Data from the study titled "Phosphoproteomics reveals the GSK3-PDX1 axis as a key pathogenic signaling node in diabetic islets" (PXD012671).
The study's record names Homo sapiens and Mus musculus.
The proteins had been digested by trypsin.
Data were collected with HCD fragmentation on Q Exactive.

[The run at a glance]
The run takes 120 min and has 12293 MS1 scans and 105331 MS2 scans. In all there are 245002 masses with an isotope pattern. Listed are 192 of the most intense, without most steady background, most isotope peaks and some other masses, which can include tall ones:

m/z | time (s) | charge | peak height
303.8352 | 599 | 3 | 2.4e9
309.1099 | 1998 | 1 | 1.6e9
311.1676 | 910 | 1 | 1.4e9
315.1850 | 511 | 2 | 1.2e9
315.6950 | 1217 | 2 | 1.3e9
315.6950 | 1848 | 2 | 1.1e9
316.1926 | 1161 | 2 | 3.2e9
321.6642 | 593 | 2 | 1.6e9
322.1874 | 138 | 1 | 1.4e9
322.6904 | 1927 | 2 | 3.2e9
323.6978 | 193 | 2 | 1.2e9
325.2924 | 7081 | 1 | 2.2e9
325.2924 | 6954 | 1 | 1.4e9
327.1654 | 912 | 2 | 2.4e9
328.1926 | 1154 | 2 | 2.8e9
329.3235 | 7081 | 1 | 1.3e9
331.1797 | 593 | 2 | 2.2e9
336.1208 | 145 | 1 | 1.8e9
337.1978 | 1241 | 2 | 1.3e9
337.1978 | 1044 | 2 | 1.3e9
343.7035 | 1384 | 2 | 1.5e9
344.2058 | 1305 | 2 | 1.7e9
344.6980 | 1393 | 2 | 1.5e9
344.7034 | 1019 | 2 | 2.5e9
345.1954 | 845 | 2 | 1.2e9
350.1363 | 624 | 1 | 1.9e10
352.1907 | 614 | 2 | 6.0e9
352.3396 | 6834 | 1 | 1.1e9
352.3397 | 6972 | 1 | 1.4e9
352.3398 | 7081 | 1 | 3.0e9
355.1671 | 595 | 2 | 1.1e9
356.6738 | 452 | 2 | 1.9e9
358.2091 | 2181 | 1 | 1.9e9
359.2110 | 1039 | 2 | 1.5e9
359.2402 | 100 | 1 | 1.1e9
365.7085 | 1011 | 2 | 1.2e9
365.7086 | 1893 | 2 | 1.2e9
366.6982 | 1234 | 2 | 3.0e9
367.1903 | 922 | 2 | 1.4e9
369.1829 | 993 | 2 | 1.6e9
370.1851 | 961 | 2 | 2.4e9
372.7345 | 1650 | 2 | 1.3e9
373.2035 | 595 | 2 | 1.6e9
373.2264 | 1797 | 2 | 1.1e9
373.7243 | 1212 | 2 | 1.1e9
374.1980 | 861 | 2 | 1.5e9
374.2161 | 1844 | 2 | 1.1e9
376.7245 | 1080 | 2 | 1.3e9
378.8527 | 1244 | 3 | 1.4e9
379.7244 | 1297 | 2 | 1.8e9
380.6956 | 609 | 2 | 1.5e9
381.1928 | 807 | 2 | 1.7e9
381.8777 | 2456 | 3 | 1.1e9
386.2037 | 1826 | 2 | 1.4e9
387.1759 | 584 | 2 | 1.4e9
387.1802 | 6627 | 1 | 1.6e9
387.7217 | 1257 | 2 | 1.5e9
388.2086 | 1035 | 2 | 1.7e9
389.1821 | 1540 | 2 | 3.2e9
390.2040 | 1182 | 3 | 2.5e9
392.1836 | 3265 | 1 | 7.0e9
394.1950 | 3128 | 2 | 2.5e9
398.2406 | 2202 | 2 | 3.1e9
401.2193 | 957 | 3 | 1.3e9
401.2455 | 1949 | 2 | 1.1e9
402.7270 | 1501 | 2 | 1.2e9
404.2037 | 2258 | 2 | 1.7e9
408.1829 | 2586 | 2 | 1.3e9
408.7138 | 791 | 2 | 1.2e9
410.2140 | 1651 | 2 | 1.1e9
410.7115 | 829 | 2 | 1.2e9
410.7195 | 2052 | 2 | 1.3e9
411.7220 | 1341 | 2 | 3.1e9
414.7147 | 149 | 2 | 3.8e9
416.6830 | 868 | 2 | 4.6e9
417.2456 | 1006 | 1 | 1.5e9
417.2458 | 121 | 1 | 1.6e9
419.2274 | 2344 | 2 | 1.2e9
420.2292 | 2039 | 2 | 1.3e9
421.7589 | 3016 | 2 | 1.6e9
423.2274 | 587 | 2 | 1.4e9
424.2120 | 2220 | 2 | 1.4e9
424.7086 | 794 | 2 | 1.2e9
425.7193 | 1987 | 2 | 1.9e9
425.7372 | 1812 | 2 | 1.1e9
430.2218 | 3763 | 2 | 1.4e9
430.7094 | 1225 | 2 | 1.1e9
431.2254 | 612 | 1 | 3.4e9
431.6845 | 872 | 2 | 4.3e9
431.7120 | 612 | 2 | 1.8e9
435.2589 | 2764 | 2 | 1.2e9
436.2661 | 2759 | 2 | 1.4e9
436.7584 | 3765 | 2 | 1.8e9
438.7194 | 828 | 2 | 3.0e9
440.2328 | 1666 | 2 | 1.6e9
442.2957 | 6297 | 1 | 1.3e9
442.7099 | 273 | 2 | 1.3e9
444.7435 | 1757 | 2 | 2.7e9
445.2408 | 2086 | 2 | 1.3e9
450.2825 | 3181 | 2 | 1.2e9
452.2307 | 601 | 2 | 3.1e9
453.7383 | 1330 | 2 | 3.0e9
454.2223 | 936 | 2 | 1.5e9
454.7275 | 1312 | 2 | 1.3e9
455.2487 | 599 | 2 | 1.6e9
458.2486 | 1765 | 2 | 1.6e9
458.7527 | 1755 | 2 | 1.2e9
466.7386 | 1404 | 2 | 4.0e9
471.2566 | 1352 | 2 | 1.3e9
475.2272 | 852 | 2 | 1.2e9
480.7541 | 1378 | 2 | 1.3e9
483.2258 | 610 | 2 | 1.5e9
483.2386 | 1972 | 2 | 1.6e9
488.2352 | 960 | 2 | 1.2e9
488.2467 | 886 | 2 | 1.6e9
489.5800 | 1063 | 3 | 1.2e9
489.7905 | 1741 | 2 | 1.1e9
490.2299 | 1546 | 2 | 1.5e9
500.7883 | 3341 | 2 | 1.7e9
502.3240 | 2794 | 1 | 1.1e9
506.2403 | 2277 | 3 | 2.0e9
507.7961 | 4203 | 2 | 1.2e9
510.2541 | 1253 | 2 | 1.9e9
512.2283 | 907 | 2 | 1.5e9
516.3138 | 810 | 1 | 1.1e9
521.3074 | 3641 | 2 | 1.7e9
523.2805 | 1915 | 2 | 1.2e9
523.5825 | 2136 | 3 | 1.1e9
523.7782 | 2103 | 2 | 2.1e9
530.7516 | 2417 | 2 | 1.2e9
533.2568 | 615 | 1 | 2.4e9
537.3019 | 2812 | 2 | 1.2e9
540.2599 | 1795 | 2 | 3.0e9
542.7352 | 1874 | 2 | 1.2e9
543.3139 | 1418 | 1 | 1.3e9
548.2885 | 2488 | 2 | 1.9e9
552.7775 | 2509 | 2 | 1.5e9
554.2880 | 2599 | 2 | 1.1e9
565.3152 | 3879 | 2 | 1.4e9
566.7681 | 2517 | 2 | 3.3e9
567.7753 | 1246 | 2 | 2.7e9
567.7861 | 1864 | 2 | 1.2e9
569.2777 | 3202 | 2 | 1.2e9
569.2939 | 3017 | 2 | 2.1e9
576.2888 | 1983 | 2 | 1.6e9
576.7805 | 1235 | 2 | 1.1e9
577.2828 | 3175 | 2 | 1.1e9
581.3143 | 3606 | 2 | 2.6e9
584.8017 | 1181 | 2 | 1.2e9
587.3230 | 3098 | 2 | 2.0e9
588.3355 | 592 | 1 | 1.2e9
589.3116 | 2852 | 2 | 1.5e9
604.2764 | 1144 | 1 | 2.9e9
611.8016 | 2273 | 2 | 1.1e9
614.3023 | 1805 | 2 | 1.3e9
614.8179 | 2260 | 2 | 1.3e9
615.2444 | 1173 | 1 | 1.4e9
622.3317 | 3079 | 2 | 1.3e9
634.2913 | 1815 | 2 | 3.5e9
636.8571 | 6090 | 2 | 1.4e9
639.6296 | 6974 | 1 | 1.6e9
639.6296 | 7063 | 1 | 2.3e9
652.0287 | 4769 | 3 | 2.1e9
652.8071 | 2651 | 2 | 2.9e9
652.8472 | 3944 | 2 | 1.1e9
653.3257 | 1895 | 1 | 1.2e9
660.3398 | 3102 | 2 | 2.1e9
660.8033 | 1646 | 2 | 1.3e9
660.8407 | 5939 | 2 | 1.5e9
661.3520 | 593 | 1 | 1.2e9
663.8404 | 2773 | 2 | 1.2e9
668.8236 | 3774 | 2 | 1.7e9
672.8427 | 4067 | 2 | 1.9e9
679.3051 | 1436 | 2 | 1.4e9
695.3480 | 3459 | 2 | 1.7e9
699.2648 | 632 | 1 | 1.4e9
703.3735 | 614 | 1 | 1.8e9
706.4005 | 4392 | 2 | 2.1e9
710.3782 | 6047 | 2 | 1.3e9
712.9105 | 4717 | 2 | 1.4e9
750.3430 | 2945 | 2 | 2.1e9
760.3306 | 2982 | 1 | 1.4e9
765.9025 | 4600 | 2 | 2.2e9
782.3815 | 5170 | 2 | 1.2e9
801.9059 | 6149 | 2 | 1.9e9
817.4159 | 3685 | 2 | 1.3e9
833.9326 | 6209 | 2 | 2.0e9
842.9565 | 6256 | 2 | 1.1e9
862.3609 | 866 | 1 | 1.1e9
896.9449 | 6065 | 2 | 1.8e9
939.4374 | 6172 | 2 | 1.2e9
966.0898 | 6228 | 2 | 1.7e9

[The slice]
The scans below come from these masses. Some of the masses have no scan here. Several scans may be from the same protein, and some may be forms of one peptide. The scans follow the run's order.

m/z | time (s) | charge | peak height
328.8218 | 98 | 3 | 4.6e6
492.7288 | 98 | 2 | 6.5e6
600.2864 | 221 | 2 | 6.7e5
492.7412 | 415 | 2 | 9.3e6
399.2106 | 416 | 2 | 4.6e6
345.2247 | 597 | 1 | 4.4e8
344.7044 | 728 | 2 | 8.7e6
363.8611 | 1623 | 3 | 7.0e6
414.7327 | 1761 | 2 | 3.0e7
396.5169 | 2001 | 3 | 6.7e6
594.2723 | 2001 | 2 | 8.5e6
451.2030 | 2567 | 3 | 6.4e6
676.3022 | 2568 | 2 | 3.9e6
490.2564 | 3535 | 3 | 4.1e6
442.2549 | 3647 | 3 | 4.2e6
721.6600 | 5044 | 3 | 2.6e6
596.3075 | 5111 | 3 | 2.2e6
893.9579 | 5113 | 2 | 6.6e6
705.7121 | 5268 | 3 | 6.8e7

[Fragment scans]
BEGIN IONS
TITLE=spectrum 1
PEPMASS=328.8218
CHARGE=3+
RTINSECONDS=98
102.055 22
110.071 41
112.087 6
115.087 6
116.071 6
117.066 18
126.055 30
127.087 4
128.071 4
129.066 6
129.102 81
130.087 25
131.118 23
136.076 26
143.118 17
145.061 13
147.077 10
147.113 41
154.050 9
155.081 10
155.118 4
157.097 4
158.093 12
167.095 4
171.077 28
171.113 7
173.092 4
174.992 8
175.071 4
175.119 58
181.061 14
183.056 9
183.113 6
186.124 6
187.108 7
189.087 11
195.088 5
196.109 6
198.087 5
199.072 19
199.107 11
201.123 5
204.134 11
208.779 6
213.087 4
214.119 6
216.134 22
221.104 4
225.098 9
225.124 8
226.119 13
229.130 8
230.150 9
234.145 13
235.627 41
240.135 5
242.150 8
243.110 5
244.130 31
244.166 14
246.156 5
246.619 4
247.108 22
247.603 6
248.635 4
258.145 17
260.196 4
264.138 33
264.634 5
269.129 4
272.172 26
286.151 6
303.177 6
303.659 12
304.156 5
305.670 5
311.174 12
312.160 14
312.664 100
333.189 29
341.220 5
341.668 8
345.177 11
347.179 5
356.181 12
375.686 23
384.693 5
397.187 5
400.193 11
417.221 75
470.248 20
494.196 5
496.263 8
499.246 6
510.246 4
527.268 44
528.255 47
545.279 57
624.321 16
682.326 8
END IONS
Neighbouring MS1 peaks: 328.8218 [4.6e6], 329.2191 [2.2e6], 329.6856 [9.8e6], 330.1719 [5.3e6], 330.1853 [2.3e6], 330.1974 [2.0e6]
Peak identities: y1 (175.12) | y2 (246.16) | y3 (333.19) | y4 (470.25) | y4²⁺ (235.63) | y5 (527.27) | y5²⁺ (264.14) | y6 (624.32) | y6²⁺ (312.66) | y7²⁺ (356.18) | y8²⁺ (384.69) | y1-NH3 (158.09) | y2-NH3 (229.13) | y5-NH3 (510.25) | y6-H2O²⁺ (303.66) | y7-H2O²⁺ (347.18) | y8-H2O²⁺ (375.69) | b2-H2O (199.07) | a1 (102.06) | a2 (189.09) | imm H (110.07) | imm R-NH3 (112.09)
Best candidate: ESGSPGHSAR, 0.99
Protein: Polyprenol dehydrogenase (DHRSX, Q8N5I4)

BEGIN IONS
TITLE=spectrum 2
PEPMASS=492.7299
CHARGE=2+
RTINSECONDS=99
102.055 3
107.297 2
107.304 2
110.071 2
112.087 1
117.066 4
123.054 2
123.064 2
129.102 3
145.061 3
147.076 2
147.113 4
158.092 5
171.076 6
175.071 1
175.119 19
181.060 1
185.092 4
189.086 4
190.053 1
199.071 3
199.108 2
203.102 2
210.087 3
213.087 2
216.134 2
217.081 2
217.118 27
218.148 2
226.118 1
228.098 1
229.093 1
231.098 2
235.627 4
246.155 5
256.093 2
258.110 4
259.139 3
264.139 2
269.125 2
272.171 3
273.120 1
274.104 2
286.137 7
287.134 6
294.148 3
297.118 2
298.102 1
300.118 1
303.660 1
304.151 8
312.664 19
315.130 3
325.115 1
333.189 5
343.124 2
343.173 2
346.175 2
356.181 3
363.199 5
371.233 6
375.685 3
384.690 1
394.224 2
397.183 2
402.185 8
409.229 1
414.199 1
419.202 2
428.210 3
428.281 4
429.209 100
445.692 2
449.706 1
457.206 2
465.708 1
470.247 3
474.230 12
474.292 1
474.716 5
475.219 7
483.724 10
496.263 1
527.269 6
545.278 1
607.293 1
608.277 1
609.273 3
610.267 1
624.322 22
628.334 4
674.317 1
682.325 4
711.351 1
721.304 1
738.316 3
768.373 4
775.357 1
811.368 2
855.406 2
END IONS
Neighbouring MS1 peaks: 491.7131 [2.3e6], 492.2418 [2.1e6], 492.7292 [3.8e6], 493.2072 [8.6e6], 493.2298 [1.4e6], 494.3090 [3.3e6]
The same neutral mass as scan 1, in a different charge state and at about the same time. The peaks in common include scan 1's y3, y4, y5, y5²⁺, y6, y6²⁺, y7²⁺ and y8²⁺.
Peak identities: y1 (175.12) | y2 (246.16) | y3 (333.19) | y4 (470.25) | y5 (527.27) | y5²⁺ (264.14) | y6 (624.32) | y6²⁺ (312.66) | y7 (711.35) | y7²⁺ (356.18) | y8 (768.37) | y8²⁺ (384.69) | y9 (855.41) | y9²⁺ (428.21) | b2 (217.08) | b3 (274.10) | y1-NH3 (158.09) | y6-NH3 (607.29) | y6-H2O²⁺ (303.66) | y6-NH3²⁺ (304.15) | y8-H2O²⁺ (375.69) | y9-H2O²⁺ (419.20) | b2-H2O (199.07) | b3-H2O (256.09) | b4-H2O (343.12) | a1 (102.06) | a2 (189.09) | precursor-H2O²⁺ (483.72) | imm H (110.07) | imm R-NH3 (112.09)
Best candidate: ESGSPGHSAR, 0.99
Protein: Polyprenol dehydrogenase (DHRSX, Q8N5I4)

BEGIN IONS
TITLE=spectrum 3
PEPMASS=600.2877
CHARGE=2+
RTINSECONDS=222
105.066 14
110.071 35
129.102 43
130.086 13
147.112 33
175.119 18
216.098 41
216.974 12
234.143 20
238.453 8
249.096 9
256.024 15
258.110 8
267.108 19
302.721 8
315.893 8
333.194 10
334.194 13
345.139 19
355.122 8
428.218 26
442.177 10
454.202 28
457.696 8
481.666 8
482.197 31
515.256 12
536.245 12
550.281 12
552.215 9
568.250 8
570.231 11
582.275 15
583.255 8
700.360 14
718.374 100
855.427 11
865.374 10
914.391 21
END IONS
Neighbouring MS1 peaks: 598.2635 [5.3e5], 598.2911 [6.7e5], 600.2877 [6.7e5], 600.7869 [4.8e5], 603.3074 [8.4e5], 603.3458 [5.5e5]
Peak identities: -
Best candidate: none found

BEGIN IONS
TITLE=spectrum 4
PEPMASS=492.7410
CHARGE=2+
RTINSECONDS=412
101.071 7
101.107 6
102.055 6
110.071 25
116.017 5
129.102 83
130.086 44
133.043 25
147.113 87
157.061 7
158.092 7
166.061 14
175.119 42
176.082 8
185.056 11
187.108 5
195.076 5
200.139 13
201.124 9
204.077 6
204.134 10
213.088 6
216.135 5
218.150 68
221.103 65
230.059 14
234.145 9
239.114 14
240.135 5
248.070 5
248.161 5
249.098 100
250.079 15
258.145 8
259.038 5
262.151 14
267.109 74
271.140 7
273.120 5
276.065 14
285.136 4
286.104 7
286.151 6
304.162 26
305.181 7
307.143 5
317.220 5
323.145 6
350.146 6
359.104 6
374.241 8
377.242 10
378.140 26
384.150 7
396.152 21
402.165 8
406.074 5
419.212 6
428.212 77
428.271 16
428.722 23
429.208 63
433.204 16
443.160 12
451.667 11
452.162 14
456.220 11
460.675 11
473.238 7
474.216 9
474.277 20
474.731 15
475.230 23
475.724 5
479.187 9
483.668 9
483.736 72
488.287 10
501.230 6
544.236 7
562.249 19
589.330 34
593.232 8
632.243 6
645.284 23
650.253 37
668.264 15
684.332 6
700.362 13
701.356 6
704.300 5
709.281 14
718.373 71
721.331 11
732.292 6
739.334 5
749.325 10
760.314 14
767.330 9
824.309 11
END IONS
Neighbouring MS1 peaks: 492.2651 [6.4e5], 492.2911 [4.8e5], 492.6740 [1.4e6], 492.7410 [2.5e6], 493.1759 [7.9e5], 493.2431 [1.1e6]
Peak identities: y1 (147.11) | y2 (218.15) | y3 (317.22) | y4 (374.24) | y5 (488.29) | y6 (589.33) | y7 (718.37) | b2 (267.11) | b3 (396.15) | b6 (668.26) | b7 (767.33) | y1-H2O (129.10) | y1-NH3 (130.09) | y2-H2O (200.14) | y2-NH3 (201.12) | y7-H2O (700.36) | y8-H2O²⁺ (419.21) | b3-H2O (378.14) | b4-H2O (479.19) | b5-H2O (593.23) | b6-H2O (650.25) | b7-H2O (749.33) | a1 (102.06) | a2 (239.11) | a7 (739.33) | precursor-H2O²⁺ (483.74) | int NGV (271.14) | int TNG (273.12) | int ETNG (402.17) | imm K (101.11) | imm H (110.07)
Best candidate: EHETNGVAK, 0.99
Protein: Signal transducer and activator of transcription 1-alpha/beta (STAT1, P42224)

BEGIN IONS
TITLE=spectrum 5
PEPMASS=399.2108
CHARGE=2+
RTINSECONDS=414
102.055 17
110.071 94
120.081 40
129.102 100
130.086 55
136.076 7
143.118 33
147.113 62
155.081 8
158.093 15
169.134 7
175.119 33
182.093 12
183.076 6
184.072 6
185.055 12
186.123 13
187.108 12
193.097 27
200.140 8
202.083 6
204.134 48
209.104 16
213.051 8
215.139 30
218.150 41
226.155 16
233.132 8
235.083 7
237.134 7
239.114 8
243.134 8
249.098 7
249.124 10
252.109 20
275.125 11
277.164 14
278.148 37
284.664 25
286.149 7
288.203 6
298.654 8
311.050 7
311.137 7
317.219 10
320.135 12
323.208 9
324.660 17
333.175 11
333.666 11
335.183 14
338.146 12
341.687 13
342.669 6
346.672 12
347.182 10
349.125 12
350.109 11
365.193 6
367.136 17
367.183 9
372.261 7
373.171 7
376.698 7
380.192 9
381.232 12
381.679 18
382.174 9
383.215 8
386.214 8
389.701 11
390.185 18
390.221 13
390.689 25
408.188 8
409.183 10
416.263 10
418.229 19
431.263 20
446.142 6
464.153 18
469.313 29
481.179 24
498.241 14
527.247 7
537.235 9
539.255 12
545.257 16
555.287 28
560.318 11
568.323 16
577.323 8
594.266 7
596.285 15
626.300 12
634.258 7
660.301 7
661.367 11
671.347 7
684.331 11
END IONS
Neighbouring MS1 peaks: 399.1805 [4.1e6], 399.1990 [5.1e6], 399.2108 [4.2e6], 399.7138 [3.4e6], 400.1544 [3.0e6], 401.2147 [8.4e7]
Peak identities: y1 (147.11) | y2 (218.15) | y4 (418.23) | y5 (555.29) | y5²⁺ (278.15) | y6 (684.33) | y6²⁺ (342.67) | b2 (243.13) | b3 (380.19) | y1-H2O (129.10) | y1-NH3 (130.09) | y2-H2O (200.14) | y6-H2O²⁺ (333.67) | a2 (215.14) | int EHA-H2O (320.14) | int EHA (338.15) | int HAEA (409.18) | imm E (102.06) | imm H (110.07)
Best candidate: LEHAEAK, 0.95
Protein: Golgin subfamily A member 4 (GOLGA4, Q13439)

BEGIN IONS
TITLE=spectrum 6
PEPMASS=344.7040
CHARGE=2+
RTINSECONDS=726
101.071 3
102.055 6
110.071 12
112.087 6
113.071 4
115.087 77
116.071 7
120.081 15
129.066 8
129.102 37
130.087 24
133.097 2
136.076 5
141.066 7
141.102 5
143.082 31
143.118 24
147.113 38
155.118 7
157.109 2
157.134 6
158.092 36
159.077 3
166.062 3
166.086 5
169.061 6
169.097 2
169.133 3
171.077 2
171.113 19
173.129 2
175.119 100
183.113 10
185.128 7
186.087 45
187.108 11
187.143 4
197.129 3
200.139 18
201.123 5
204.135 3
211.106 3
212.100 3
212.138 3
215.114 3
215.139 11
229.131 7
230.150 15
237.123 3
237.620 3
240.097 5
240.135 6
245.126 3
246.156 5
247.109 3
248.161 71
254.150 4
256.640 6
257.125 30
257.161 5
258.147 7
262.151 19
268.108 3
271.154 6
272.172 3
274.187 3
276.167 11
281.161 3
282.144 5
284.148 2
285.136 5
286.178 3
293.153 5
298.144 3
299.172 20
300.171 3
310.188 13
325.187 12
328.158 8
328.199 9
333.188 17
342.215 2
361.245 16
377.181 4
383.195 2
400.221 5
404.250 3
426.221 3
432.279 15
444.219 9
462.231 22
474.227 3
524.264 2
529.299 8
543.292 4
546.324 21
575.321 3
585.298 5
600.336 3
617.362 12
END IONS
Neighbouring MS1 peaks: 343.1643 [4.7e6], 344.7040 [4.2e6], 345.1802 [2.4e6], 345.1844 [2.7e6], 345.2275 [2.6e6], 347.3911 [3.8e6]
Peak identities: y1 (147.11) | y2 (248.16) | y3 (361.25) | y4 (432.28) | y5 (546.32) | y6 (617.36) | b2 (143.08) | b3 (257.13) | b4 (328.16) | y1-H2O (129.10) | y1-NH3 (130.09) | y2-H2O (230.15) | y5-NH3 (529.30) | y6-NH3 (600.34) | b3-NH3 (240.10) | a2 (115.09) | a3 (229.13) | int AIT (286.18) | int NAI (299.17) | int NAIT (400.22)
Best candidate: AANAITK, 0.99
Protein: Tropomodulin-3 (TMOD3, Q9NYL9)

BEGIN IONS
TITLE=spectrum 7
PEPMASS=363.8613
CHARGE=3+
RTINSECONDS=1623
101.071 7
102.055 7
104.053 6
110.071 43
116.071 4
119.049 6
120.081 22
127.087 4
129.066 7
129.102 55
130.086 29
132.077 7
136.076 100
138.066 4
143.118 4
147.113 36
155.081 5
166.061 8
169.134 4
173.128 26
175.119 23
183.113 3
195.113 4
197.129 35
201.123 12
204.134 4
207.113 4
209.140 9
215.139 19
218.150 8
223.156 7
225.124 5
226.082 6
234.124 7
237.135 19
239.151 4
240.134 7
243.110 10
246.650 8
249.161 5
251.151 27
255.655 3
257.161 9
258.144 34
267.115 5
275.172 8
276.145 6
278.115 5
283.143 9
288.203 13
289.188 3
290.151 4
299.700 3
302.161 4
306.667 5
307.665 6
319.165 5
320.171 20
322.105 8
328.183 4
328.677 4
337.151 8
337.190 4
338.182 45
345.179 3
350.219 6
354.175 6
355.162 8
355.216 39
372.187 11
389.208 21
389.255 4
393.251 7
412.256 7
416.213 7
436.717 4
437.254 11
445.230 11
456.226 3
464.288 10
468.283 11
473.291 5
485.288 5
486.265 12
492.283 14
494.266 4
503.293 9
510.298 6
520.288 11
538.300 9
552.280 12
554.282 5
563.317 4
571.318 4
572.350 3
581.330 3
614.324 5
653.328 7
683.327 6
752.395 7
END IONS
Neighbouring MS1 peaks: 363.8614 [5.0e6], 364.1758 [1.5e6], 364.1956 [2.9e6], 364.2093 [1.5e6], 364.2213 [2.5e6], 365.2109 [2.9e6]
Peak identities: y1 (147.11) | y2 (275.17) | y3²⁺ (195.11) | y4 (552.28) | y5 (653.33) | y6 (752.40) | y7²⁺ (445.23) | b2 (201.12) | b3 (338.18) | b4 (437.25) | b5 (538.30) | y1-H2O (129.10) | y1-NH3 (130.09) | y2-H2O (257.16) | y2-NH3 (258.14) | y3-NH3 (372.19) | y7-NH3²⁺ (436.72) | b2-H2O (183.11) | b3-H2O (320.17) | b5-H2O (520.29) | a2 (173.13) | int HV-CO (209.14) | int LH-CO (223.16) | int HV (237.14) | int NQ (243.11) | int LH (251.15) | int YN (278.12) | int LHV (350.22) | imm Q (101.07) | imm H (110.07) | imm Y (136.08)
Best candidate: SLHVTYNQK, 0.99
Protein: Polyprenol dehydrogenase (DHRSX, Q8N5I4)

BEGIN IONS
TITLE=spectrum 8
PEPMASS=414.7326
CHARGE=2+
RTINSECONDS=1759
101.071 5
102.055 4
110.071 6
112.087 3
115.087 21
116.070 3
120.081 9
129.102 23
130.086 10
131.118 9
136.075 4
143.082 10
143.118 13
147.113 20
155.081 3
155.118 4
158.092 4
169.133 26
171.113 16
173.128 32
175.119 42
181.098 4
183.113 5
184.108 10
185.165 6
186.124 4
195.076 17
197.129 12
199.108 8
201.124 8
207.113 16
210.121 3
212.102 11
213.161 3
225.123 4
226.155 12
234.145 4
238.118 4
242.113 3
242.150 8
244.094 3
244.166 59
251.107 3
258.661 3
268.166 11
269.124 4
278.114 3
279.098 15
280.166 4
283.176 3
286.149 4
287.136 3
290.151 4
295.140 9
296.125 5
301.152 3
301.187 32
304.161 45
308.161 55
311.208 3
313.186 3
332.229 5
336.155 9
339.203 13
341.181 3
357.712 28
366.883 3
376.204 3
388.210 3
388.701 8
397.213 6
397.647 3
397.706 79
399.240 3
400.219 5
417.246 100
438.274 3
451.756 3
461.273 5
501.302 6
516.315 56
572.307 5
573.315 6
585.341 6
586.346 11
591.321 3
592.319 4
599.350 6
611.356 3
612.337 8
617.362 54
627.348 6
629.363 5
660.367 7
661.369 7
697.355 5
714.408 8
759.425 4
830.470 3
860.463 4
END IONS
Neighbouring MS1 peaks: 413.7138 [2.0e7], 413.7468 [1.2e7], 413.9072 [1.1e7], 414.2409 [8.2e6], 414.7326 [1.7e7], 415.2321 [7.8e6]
Peak identities: y1 (147.11) | y3 (301.19) | y5 (516.32) | y5²⁺ (258.66) | y6 (617.36) | y7²⁺ (357.71) | b2 (212.10) | y1-H2O (129.10) | y1-NH3 (130.09) | y2-H2O (186.12) | y3-H2O (283.18) | y6-H2O (599.35) | b2-NH3 (195.08) | b3-H2O (295.14) | b3-NH3 (296.13) | b6-H2O²⁺ (304.16) | a2 (184.11) | int SKP (313.19)
Best candidate: NPTSKPGK, 0.95
Protein: Transient receptor potential cation channel subfamily V member 2 (Trpv2, Q9WTR1, Mus musculus)

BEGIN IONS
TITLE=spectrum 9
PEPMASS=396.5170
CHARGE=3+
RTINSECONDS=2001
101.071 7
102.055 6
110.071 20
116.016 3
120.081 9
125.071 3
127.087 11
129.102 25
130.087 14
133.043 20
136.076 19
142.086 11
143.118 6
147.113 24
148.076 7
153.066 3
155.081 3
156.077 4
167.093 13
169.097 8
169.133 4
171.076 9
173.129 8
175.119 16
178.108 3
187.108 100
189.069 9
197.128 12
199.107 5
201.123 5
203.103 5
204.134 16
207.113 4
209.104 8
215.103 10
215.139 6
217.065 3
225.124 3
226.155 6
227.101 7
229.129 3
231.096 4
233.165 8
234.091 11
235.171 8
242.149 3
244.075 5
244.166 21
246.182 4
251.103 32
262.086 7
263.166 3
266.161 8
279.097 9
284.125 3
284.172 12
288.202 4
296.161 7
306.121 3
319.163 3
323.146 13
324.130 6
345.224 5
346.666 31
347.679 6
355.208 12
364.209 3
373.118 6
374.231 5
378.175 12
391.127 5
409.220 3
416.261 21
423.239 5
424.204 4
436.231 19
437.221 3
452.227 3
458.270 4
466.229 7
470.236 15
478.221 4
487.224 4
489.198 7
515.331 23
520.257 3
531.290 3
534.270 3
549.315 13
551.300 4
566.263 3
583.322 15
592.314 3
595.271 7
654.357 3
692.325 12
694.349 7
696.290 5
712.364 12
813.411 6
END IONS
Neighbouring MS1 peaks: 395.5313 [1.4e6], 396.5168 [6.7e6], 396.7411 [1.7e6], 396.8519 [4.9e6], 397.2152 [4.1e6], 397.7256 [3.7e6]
Peak identities: y1 (147.11) | y2 (284.17) | y3 (355.21) | y3²⁺ (178.11) | y4 (470.24) | y5 (583.32) | y6 (712.36) | y7 (813.41) | y8²⁺ (487.22) | b2 (215.10) | y1-H2O (129.10) | y1-NH3 (130.09) | y2-H2O (266.16) | y4-H2O (452.23) | y6-H2O (694.35) | y6-H2O²⁺ (347.68) | y8-H2O²⁺ (478.22) | a2 (187.11) | int DAH (324.13) | int C[+57.0215]TE-H2O (373.12) | int C[+57.0215]TE (391.13) | imm E (102.06) | imm H (110.07) | imm C(cam) (133.04)
Best candidate: DVC[+57.0215]TELDAHK, 0.99
Protein: Golgin subfamily A member 4 (GOLGA4, Q13439)

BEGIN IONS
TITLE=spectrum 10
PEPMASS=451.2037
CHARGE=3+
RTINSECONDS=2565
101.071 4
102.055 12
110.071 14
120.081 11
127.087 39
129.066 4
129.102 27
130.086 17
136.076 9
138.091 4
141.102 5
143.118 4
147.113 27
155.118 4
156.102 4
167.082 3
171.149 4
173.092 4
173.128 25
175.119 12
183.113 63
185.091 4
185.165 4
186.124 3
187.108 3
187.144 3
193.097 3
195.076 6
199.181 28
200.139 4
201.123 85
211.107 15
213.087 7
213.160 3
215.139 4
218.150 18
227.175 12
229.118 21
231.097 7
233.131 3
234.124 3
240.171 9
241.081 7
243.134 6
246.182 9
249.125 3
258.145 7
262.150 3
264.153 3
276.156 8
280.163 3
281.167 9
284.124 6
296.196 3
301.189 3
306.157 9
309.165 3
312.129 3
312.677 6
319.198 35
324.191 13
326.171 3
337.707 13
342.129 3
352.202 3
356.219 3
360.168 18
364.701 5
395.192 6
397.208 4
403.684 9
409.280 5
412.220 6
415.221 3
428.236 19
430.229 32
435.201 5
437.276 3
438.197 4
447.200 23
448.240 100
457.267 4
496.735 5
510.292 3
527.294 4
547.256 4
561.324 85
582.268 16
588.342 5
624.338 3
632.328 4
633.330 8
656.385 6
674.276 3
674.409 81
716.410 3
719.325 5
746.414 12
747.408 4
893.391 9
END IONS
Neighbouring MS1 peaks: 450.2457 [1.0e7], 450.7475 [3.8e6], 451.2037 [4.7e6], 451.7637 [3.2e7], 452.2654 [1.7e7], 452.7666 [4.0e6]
Peak identities: y1 (175.12) | y2 (306.16) | y3 (435.20) | y4 (582.27) | y5 (719.33) | y5²⁺ (360.17) | y6²⁺ (403.68) | y7 (893.39) | y7²⁺ (447.20) | y8²⁺ (496.74) | y9²⁺ (547.26) | y7-H2O²⁺ (438.20) | b2-H2O (241.08) | b3-H2O (342.13) | a1 (102.06) | a2 (231.10) | imm H (110.07) | imm F (120.08)
Best candidate: EETVSSHFEMR, 0.90
Protein: Golgin subfamily A member 4 (GOLGA4, Q13439)

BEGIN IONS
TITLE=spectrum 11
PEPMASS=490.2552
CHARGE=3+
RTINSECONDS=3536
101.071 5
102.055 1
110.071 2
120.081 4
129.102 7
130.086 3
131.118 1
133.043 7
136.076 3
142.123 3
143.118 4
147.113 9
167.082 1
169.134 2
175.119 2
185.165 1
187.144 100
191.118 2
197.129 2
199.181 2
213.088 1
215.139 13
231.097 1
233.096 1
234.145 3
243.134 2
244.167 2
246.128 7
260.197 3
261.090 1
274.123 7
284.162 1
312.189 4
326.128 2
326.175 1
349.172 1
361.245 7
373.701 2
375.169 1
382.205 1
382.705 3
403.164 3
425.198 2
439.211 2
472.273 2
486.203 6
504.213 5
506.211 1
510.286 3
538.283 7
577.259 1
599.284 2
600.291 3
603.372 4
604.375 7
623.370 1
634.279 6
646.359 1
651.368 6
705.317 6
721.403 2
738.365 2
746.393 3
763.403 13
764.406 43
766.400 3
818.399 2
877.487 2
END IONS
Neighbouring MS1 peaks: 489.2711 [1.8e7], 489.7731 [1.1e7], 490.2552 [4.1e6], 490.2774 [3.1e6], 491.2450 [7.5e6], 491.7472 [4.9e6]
Peak identities: y1 (147.11) | y2 (234.15) | y3 (349.17) | y5 (577.26) | y6 (634.28) | y7 (705.32) | y8 (818.40) | b4 (439.21) | b5 (538.28) | b6 (651.37) | y1-H2O (129.10) | y1-NH3 (130.09) | a2 (143.12) | a5 (510.29) | a6 (623.37) | imm H (110.07)
Best candidate: LGMHVIIAGNNDSK, 0.90
Protein: Polyprenol dehydrogenase (DHRSX, Q8N5I4)

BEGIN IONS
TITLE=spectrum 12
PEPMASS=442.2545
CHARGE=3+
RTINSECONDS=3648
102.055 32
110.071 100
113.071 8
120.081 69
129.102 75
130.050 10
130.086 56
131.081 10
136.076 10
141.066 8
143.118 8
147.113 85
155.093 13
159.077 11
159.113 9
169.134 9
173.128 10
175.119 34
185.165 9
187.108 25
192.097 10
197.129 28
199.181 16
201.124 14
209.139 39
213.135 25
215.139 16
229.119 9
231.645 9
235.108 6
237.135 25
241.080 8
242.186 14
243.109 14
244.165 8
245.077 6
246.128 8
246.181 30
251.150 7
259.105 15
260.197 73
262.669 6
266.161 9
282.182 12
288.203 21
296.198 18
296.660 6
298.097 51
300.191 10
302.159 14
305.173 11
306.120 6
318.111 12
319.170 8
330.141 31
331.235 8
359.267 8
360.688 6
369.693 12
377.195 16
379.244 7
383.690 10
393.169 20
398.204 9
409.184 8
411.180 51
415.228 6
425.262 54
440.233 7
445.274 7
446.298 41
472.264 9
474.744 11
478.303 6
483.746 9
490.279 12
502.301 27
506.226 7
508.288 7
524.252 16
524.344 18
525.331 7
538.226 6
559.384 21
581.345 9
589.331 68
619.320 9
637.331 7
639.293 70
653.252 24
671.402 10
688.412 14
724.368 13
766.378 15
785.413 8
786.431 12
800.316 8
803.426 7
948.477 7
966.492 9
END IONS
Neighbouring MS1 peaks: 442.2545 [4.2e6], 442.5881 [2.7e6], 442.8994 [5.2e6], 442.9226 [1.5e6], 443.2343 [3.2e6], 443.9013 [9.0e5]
Peak identities: y1 (147.11) | y2 (260.20) | y3 (359.27) | y4 (446.30) | y5 (559.38) | b2 (266.16) | b3 (379.24) | b4 (508.29) | b5 (637.33) | b5²⁺ (319.17) | b6 (766.38) | b6²⁺ (383.69) | b7²⁺ (440.23) | b8 (966.49) | b8²⁺ (483.75) | y1-H2O (129.10) | y1-NH3 (130.09) | y2-H2O (242.19) | y4-NH3²⁺ (215.14) | y6-NH3 (671.40) | b4-H2O (490.28) | b5-H2O (619.32) | b8-H2O (948.48) | b8-H2O²⁺ (474.74) | int LSV-H2O (282.18) | int LSV (300.19) | imm E (102.06) | imm H (110.07)
Best candidate: HKLEEELSVLK, 0.99
Protein: Golgin subfamily A member 4 (GOLGA4, Q13439)

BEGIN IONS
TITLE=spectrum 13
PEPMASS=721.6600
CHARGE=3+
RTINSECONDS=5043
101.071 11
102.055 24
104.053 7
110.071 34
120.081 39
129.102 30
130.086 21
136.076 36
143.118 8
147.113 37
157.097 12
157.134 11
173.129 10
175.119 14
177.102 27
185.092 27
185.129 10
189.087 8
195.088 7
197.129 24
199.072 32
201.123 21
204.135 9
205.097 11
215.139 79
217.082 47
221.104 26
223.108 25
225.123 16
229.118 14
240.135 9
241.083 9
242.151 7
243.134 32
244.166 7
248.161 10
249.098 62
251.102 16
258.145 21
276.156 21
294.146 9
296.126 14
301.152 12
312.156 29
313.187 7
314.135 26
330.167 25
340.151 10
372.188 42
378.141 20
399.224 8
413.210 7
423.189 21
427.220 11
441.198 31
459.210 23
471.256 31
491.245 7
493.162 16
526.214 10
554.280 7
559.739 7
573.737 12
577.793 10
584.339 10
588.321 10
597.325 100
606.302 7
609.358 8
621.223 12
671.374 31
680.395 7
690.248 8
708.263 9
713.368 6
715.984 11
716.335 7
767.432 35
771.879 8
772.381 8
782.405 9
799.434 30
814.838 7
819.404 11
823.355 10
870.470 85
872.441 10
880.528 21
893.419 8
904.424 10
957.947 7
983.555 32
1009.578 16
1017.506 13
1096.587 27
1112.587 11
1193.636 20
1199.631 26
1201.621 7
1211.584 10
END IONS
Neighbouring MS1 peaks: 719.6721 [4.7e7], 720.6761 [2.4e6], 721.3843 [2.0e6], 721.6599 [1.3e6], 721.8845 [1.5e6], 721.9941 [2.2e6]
Peak identities: y1 (147.11) | y2 (276.16) | y7 (904.42) | y8 (1017.51) | y9²⁺ (577.79) | y10 (1211.58) | y10²⁺ (606.30) | y13²⁺ (771.88) | y15²⁺ (893.42) | y16²⁺ (957.95) | b2 (249.10) | b3 (378.14) | b4 (493.16) | b5 (621.22) | b6 (708.26) | b10²⁺ (573.74) | b14²⁺ (823.36) | y1-H2O (129.10) | y1-NH3 (130.09) | y2-H2O (258.15) | b6-H2O (690.25) | b14-NH3²⁺ (814.84) | a2 (221.10) | precursor-NH3³⁺ (715.98) | imm Q (101.07) | imm E (102.06) | imm M (104.05) | imm H (110.07) | y13²⁺+i (772.38)
Best candidate: [-17.0265]-QHEDQSMIGHLQEELEEK, 0.99
Protein: Golgin subfamily A member 4 (GOLGA4, Q13439)

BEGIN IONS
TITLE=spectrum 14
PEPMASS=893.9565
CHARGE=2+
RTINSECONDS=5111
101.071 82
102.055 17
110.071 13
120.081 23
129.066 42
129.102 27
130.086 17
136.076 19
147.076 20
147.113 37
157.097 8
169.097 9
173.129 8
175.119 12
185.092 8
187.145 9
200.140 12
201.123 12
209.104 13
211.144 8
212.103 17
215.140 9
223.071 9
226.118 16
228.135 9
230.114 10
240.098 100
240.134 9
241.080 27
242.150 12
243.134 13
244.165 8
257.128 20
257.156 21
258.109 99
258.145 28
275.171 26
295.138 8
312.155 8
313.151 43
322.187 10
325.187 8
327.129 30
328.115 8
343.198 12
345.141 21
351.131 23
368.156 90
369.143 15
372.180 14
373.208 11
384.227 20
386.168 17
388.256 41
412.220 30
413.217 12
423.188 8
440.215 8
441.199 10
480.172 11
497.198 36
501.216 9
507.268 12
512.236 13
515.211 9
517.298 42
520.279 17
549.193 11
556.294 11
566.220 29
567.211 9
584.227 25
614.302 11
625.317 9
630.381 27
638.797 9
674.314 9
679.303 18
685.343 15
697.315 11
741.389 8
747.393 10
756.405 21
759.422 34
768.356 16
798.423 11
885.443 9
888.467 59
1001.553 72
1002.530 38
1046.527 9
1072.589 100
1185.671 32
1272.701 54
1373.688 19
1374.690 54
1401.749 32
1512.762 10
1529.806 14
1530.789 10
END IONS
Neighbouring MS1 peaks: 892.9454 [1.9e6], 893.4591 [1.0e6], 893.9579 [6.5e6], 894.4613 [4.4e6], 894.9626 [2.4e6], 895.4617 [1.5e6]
Peak identities: y1 (147.11) | y2 (275.17) | y3 (388.26) | y4 (517.30) | y5 (630.38) | y6 (759.42) | y7 (888.47) | y8 (1001.55) | y9 (1072.59) | y10 (1185.67) | y11 (1272.70) | y12 (1401.75) | y13 (1529.81) | b2 (258.11) | b3 (386.17) | b4 (515.21) | y1-H2O (129.10) | y1-NH3 (130.09) | y2-NH3 (258.15) | y13-H2O²⁺ (756.41) | b2-H2O (240.10) | b2-NH3 (241.08) | b3-H2O (368.16) | b3-NH3 (369.14) | b4-H2O (497.20) | b5-H2O (584.23) | b6-H2O (697.32) | b7-H2O (768.36) | a1 (102.06) | a2 (230.11) | precursor-NH3²⁺ (885.44) | int SL-CO (173.13) | int SL (201.12) | int LE-CO (215.14) | int LQ (242.15) | int LE (243.13) | int QES-H2O (327.13) | int QES (345.14) | int EELE (501.22) | imm Q (101.07)
Best candidate: EQQESLALEELELQK, 0.99
Protein: Golgin subfamily A member 4 (GOLGA4, Q13439)
Likely co-fragmented peptide: SPQVPAAQQMLNFPEK/2 at m/z 892.96, with b2 (185.09) | b3 (313.15) | y3 (373.21) | b4 (412.22) | y4 (520.28) | y12 (1373.69)

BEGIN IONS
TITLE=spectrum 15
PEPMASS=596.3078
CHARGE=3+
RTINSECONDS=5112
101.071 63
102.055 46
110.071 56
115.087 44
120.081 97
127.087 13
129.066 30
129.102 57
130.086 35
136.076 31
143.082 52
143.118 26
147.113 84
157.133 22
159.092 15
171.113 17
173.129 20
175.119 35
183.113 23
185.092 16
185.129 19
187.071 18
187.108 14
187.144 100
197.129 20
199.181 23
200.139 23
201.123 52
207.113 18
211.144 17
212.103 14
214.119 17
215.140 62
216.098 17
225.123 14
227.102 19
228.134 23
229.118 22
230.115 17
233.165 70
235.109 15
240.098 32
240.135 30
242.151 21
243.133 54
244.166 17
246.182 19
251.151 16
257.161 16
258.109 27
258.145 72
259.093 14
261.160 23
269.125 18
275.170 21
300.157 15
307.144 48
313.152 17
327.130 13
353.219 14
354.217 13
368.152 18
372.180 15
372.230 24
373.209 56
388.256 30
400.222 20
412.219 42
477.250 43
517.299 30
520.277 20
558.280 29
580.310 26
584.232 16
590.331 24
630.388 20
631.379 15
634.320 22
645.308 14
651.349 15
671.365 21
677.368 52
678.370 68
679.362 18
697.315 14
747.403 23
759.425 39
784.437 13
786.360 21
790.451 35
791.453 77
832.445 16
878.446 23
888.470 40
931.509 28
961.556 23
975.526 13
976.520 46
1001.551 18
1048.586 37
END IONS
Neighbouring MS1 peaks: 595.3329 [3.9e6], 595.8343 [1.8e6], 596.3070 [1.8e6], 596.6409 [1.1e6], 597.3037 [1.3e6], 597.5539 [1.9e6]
The same neutral mass as scan 14, in a different charge state and at about the same time. The peaks in common include scan 14's y1, y2, y3, y4, y5, y6, y7 and y8.
Peak identities: y1 (147.11) | y2 (275.17) | y3 (388.26) | y4 (517.30) | y5 (630.39) | y6 (759.43) | y7 (888.47) | y8 (1001.55) | b2 (258.11) | b7 (786.36) | y1-H2O (129.10) | y1-NH3 (130.09) | y2-H2O (257.16) | y2-NH3 (258.15) | b2-H2O (240.10) | b3-H2O (368.15) | b5-H2O (584.23) | b6-H2O (697.32) | a1 (102.06) | a2 (230.12) | imm Q (101.07)
Best candidate: EQQESLALEELELQK, 0.99
Protein: Golgin subfamily A member 4 (GOLGA4, Q13439)
Likely co-fragmented peptide: AASGLLSIGLC[+57.0215]K/2 at m/z 595.33, with b2 (143.08) | y2 (307.14) | b5 (400.22) | y4 (477.25) | y5 (590.33) | y6 (677.37) | y7 (790.45)

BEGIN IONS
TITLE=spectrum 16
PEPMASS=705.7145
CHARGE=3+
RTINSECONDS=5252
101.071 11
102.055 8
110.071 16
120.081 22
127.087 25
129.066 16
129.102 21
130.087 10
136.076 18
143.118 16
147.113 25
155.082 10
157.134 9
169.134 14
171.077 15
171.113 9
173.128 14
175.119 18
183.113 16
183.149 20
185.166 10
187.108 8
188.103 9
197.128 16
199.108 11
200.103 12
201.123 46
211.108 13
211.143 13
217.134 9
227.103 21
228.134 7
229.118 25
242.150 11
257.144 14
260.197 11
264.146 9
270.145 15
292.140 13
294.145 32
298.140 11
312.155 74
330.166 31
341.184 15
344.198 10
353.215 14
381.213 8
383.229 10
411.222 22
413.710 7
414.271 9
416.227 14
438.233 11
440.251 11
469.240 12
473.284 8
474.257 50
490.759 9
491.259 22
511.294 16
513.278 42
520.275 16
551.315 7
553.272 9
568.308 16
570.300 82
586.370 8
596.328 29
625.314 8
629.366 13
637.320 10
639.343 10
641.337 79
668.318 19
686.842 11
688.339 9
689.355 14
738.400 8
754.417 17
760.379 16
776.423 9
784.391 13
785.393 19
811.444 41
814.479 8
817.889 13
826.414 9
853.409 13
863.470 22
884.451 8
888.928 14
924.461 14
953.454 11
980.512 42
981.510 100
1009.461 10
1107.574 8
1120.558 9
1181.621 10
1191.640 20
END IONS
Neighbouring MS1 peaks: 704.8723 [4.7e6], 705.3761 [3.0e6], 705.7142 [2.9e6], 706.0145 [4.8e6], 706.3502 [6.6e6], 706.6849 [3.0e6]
Peak identities: -
Best candidate: no peptide assigned
Several fragments fit a peptide of similar m/z: EVTVPVFYPTEK/2 at m/z 704.87, with y1 (147.11) | b2 (229.12) | b3 (330.17) | y4 (474.26) | y5 (637.32) | y6 (784.39) | y8 (980.51)

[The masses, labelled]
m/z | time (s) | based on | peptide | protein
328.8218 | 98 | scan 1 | ESGSPGHSAR | DHRSX
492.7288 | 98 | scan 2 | ESGSPGHSAR | DHRSX
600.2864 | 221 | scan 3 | unknown | -
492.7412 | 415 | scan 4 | EHETNGVAK | STAT1
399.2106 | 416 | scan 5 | LEHAEAK | GOLGA4
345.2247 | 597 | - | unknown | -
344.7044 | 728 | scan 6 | AANAITK | TMOD3
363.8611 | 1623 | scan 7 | SLHVTYNQK | DHRSX
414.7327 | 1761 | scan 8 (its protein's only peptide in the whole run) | NPTSKPGK | Trpv2 (rests on one peptide)
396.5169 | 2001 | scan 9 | DVC[+57.0215]TELDAHK | GOLGA4
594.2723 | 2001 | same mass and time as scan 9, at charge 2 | DVC[+57.0215]TELDAHK | GOLGA4
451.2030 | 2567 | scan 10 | EETVSSHFEMR | GOLGA4
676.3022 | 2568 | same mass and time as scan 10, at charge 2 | EETVSSHFEMR | GOLGA4
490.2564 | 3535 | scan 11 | LGMHVIIAGNNDSK | DHRSX
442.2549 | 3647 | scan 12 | HKLEEELSVLK | GOLGA4
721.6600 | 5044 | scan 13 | [-17.0265]-QHEDQSMIGHLQEELEEK | GOLGA4
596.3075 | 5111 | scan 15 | EQQESLALEELELQK | GOLGA4
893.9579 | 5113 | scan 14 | EQQESLALEELELQK | GOLGA4
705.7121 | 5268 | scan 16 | unknown | -

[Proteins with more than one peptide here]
- Scans 1, 2, 7 and 11: 3 peptides of Polyprenol dehydrogenase (DHRSX, Q8N5I4). These scans cover residues 66-79, 168-177 and 302-310 of its 330 residues.
- Scans 5, 9, 10, 12, 13, 14 and 15: 6 peptides of Golgin subfamily A member 4 (GOLGA4, Q13439). These scans cover residues 530-544, 701-711, 851-860, 1760-1770 and 1780-1804 of its 2230 residues.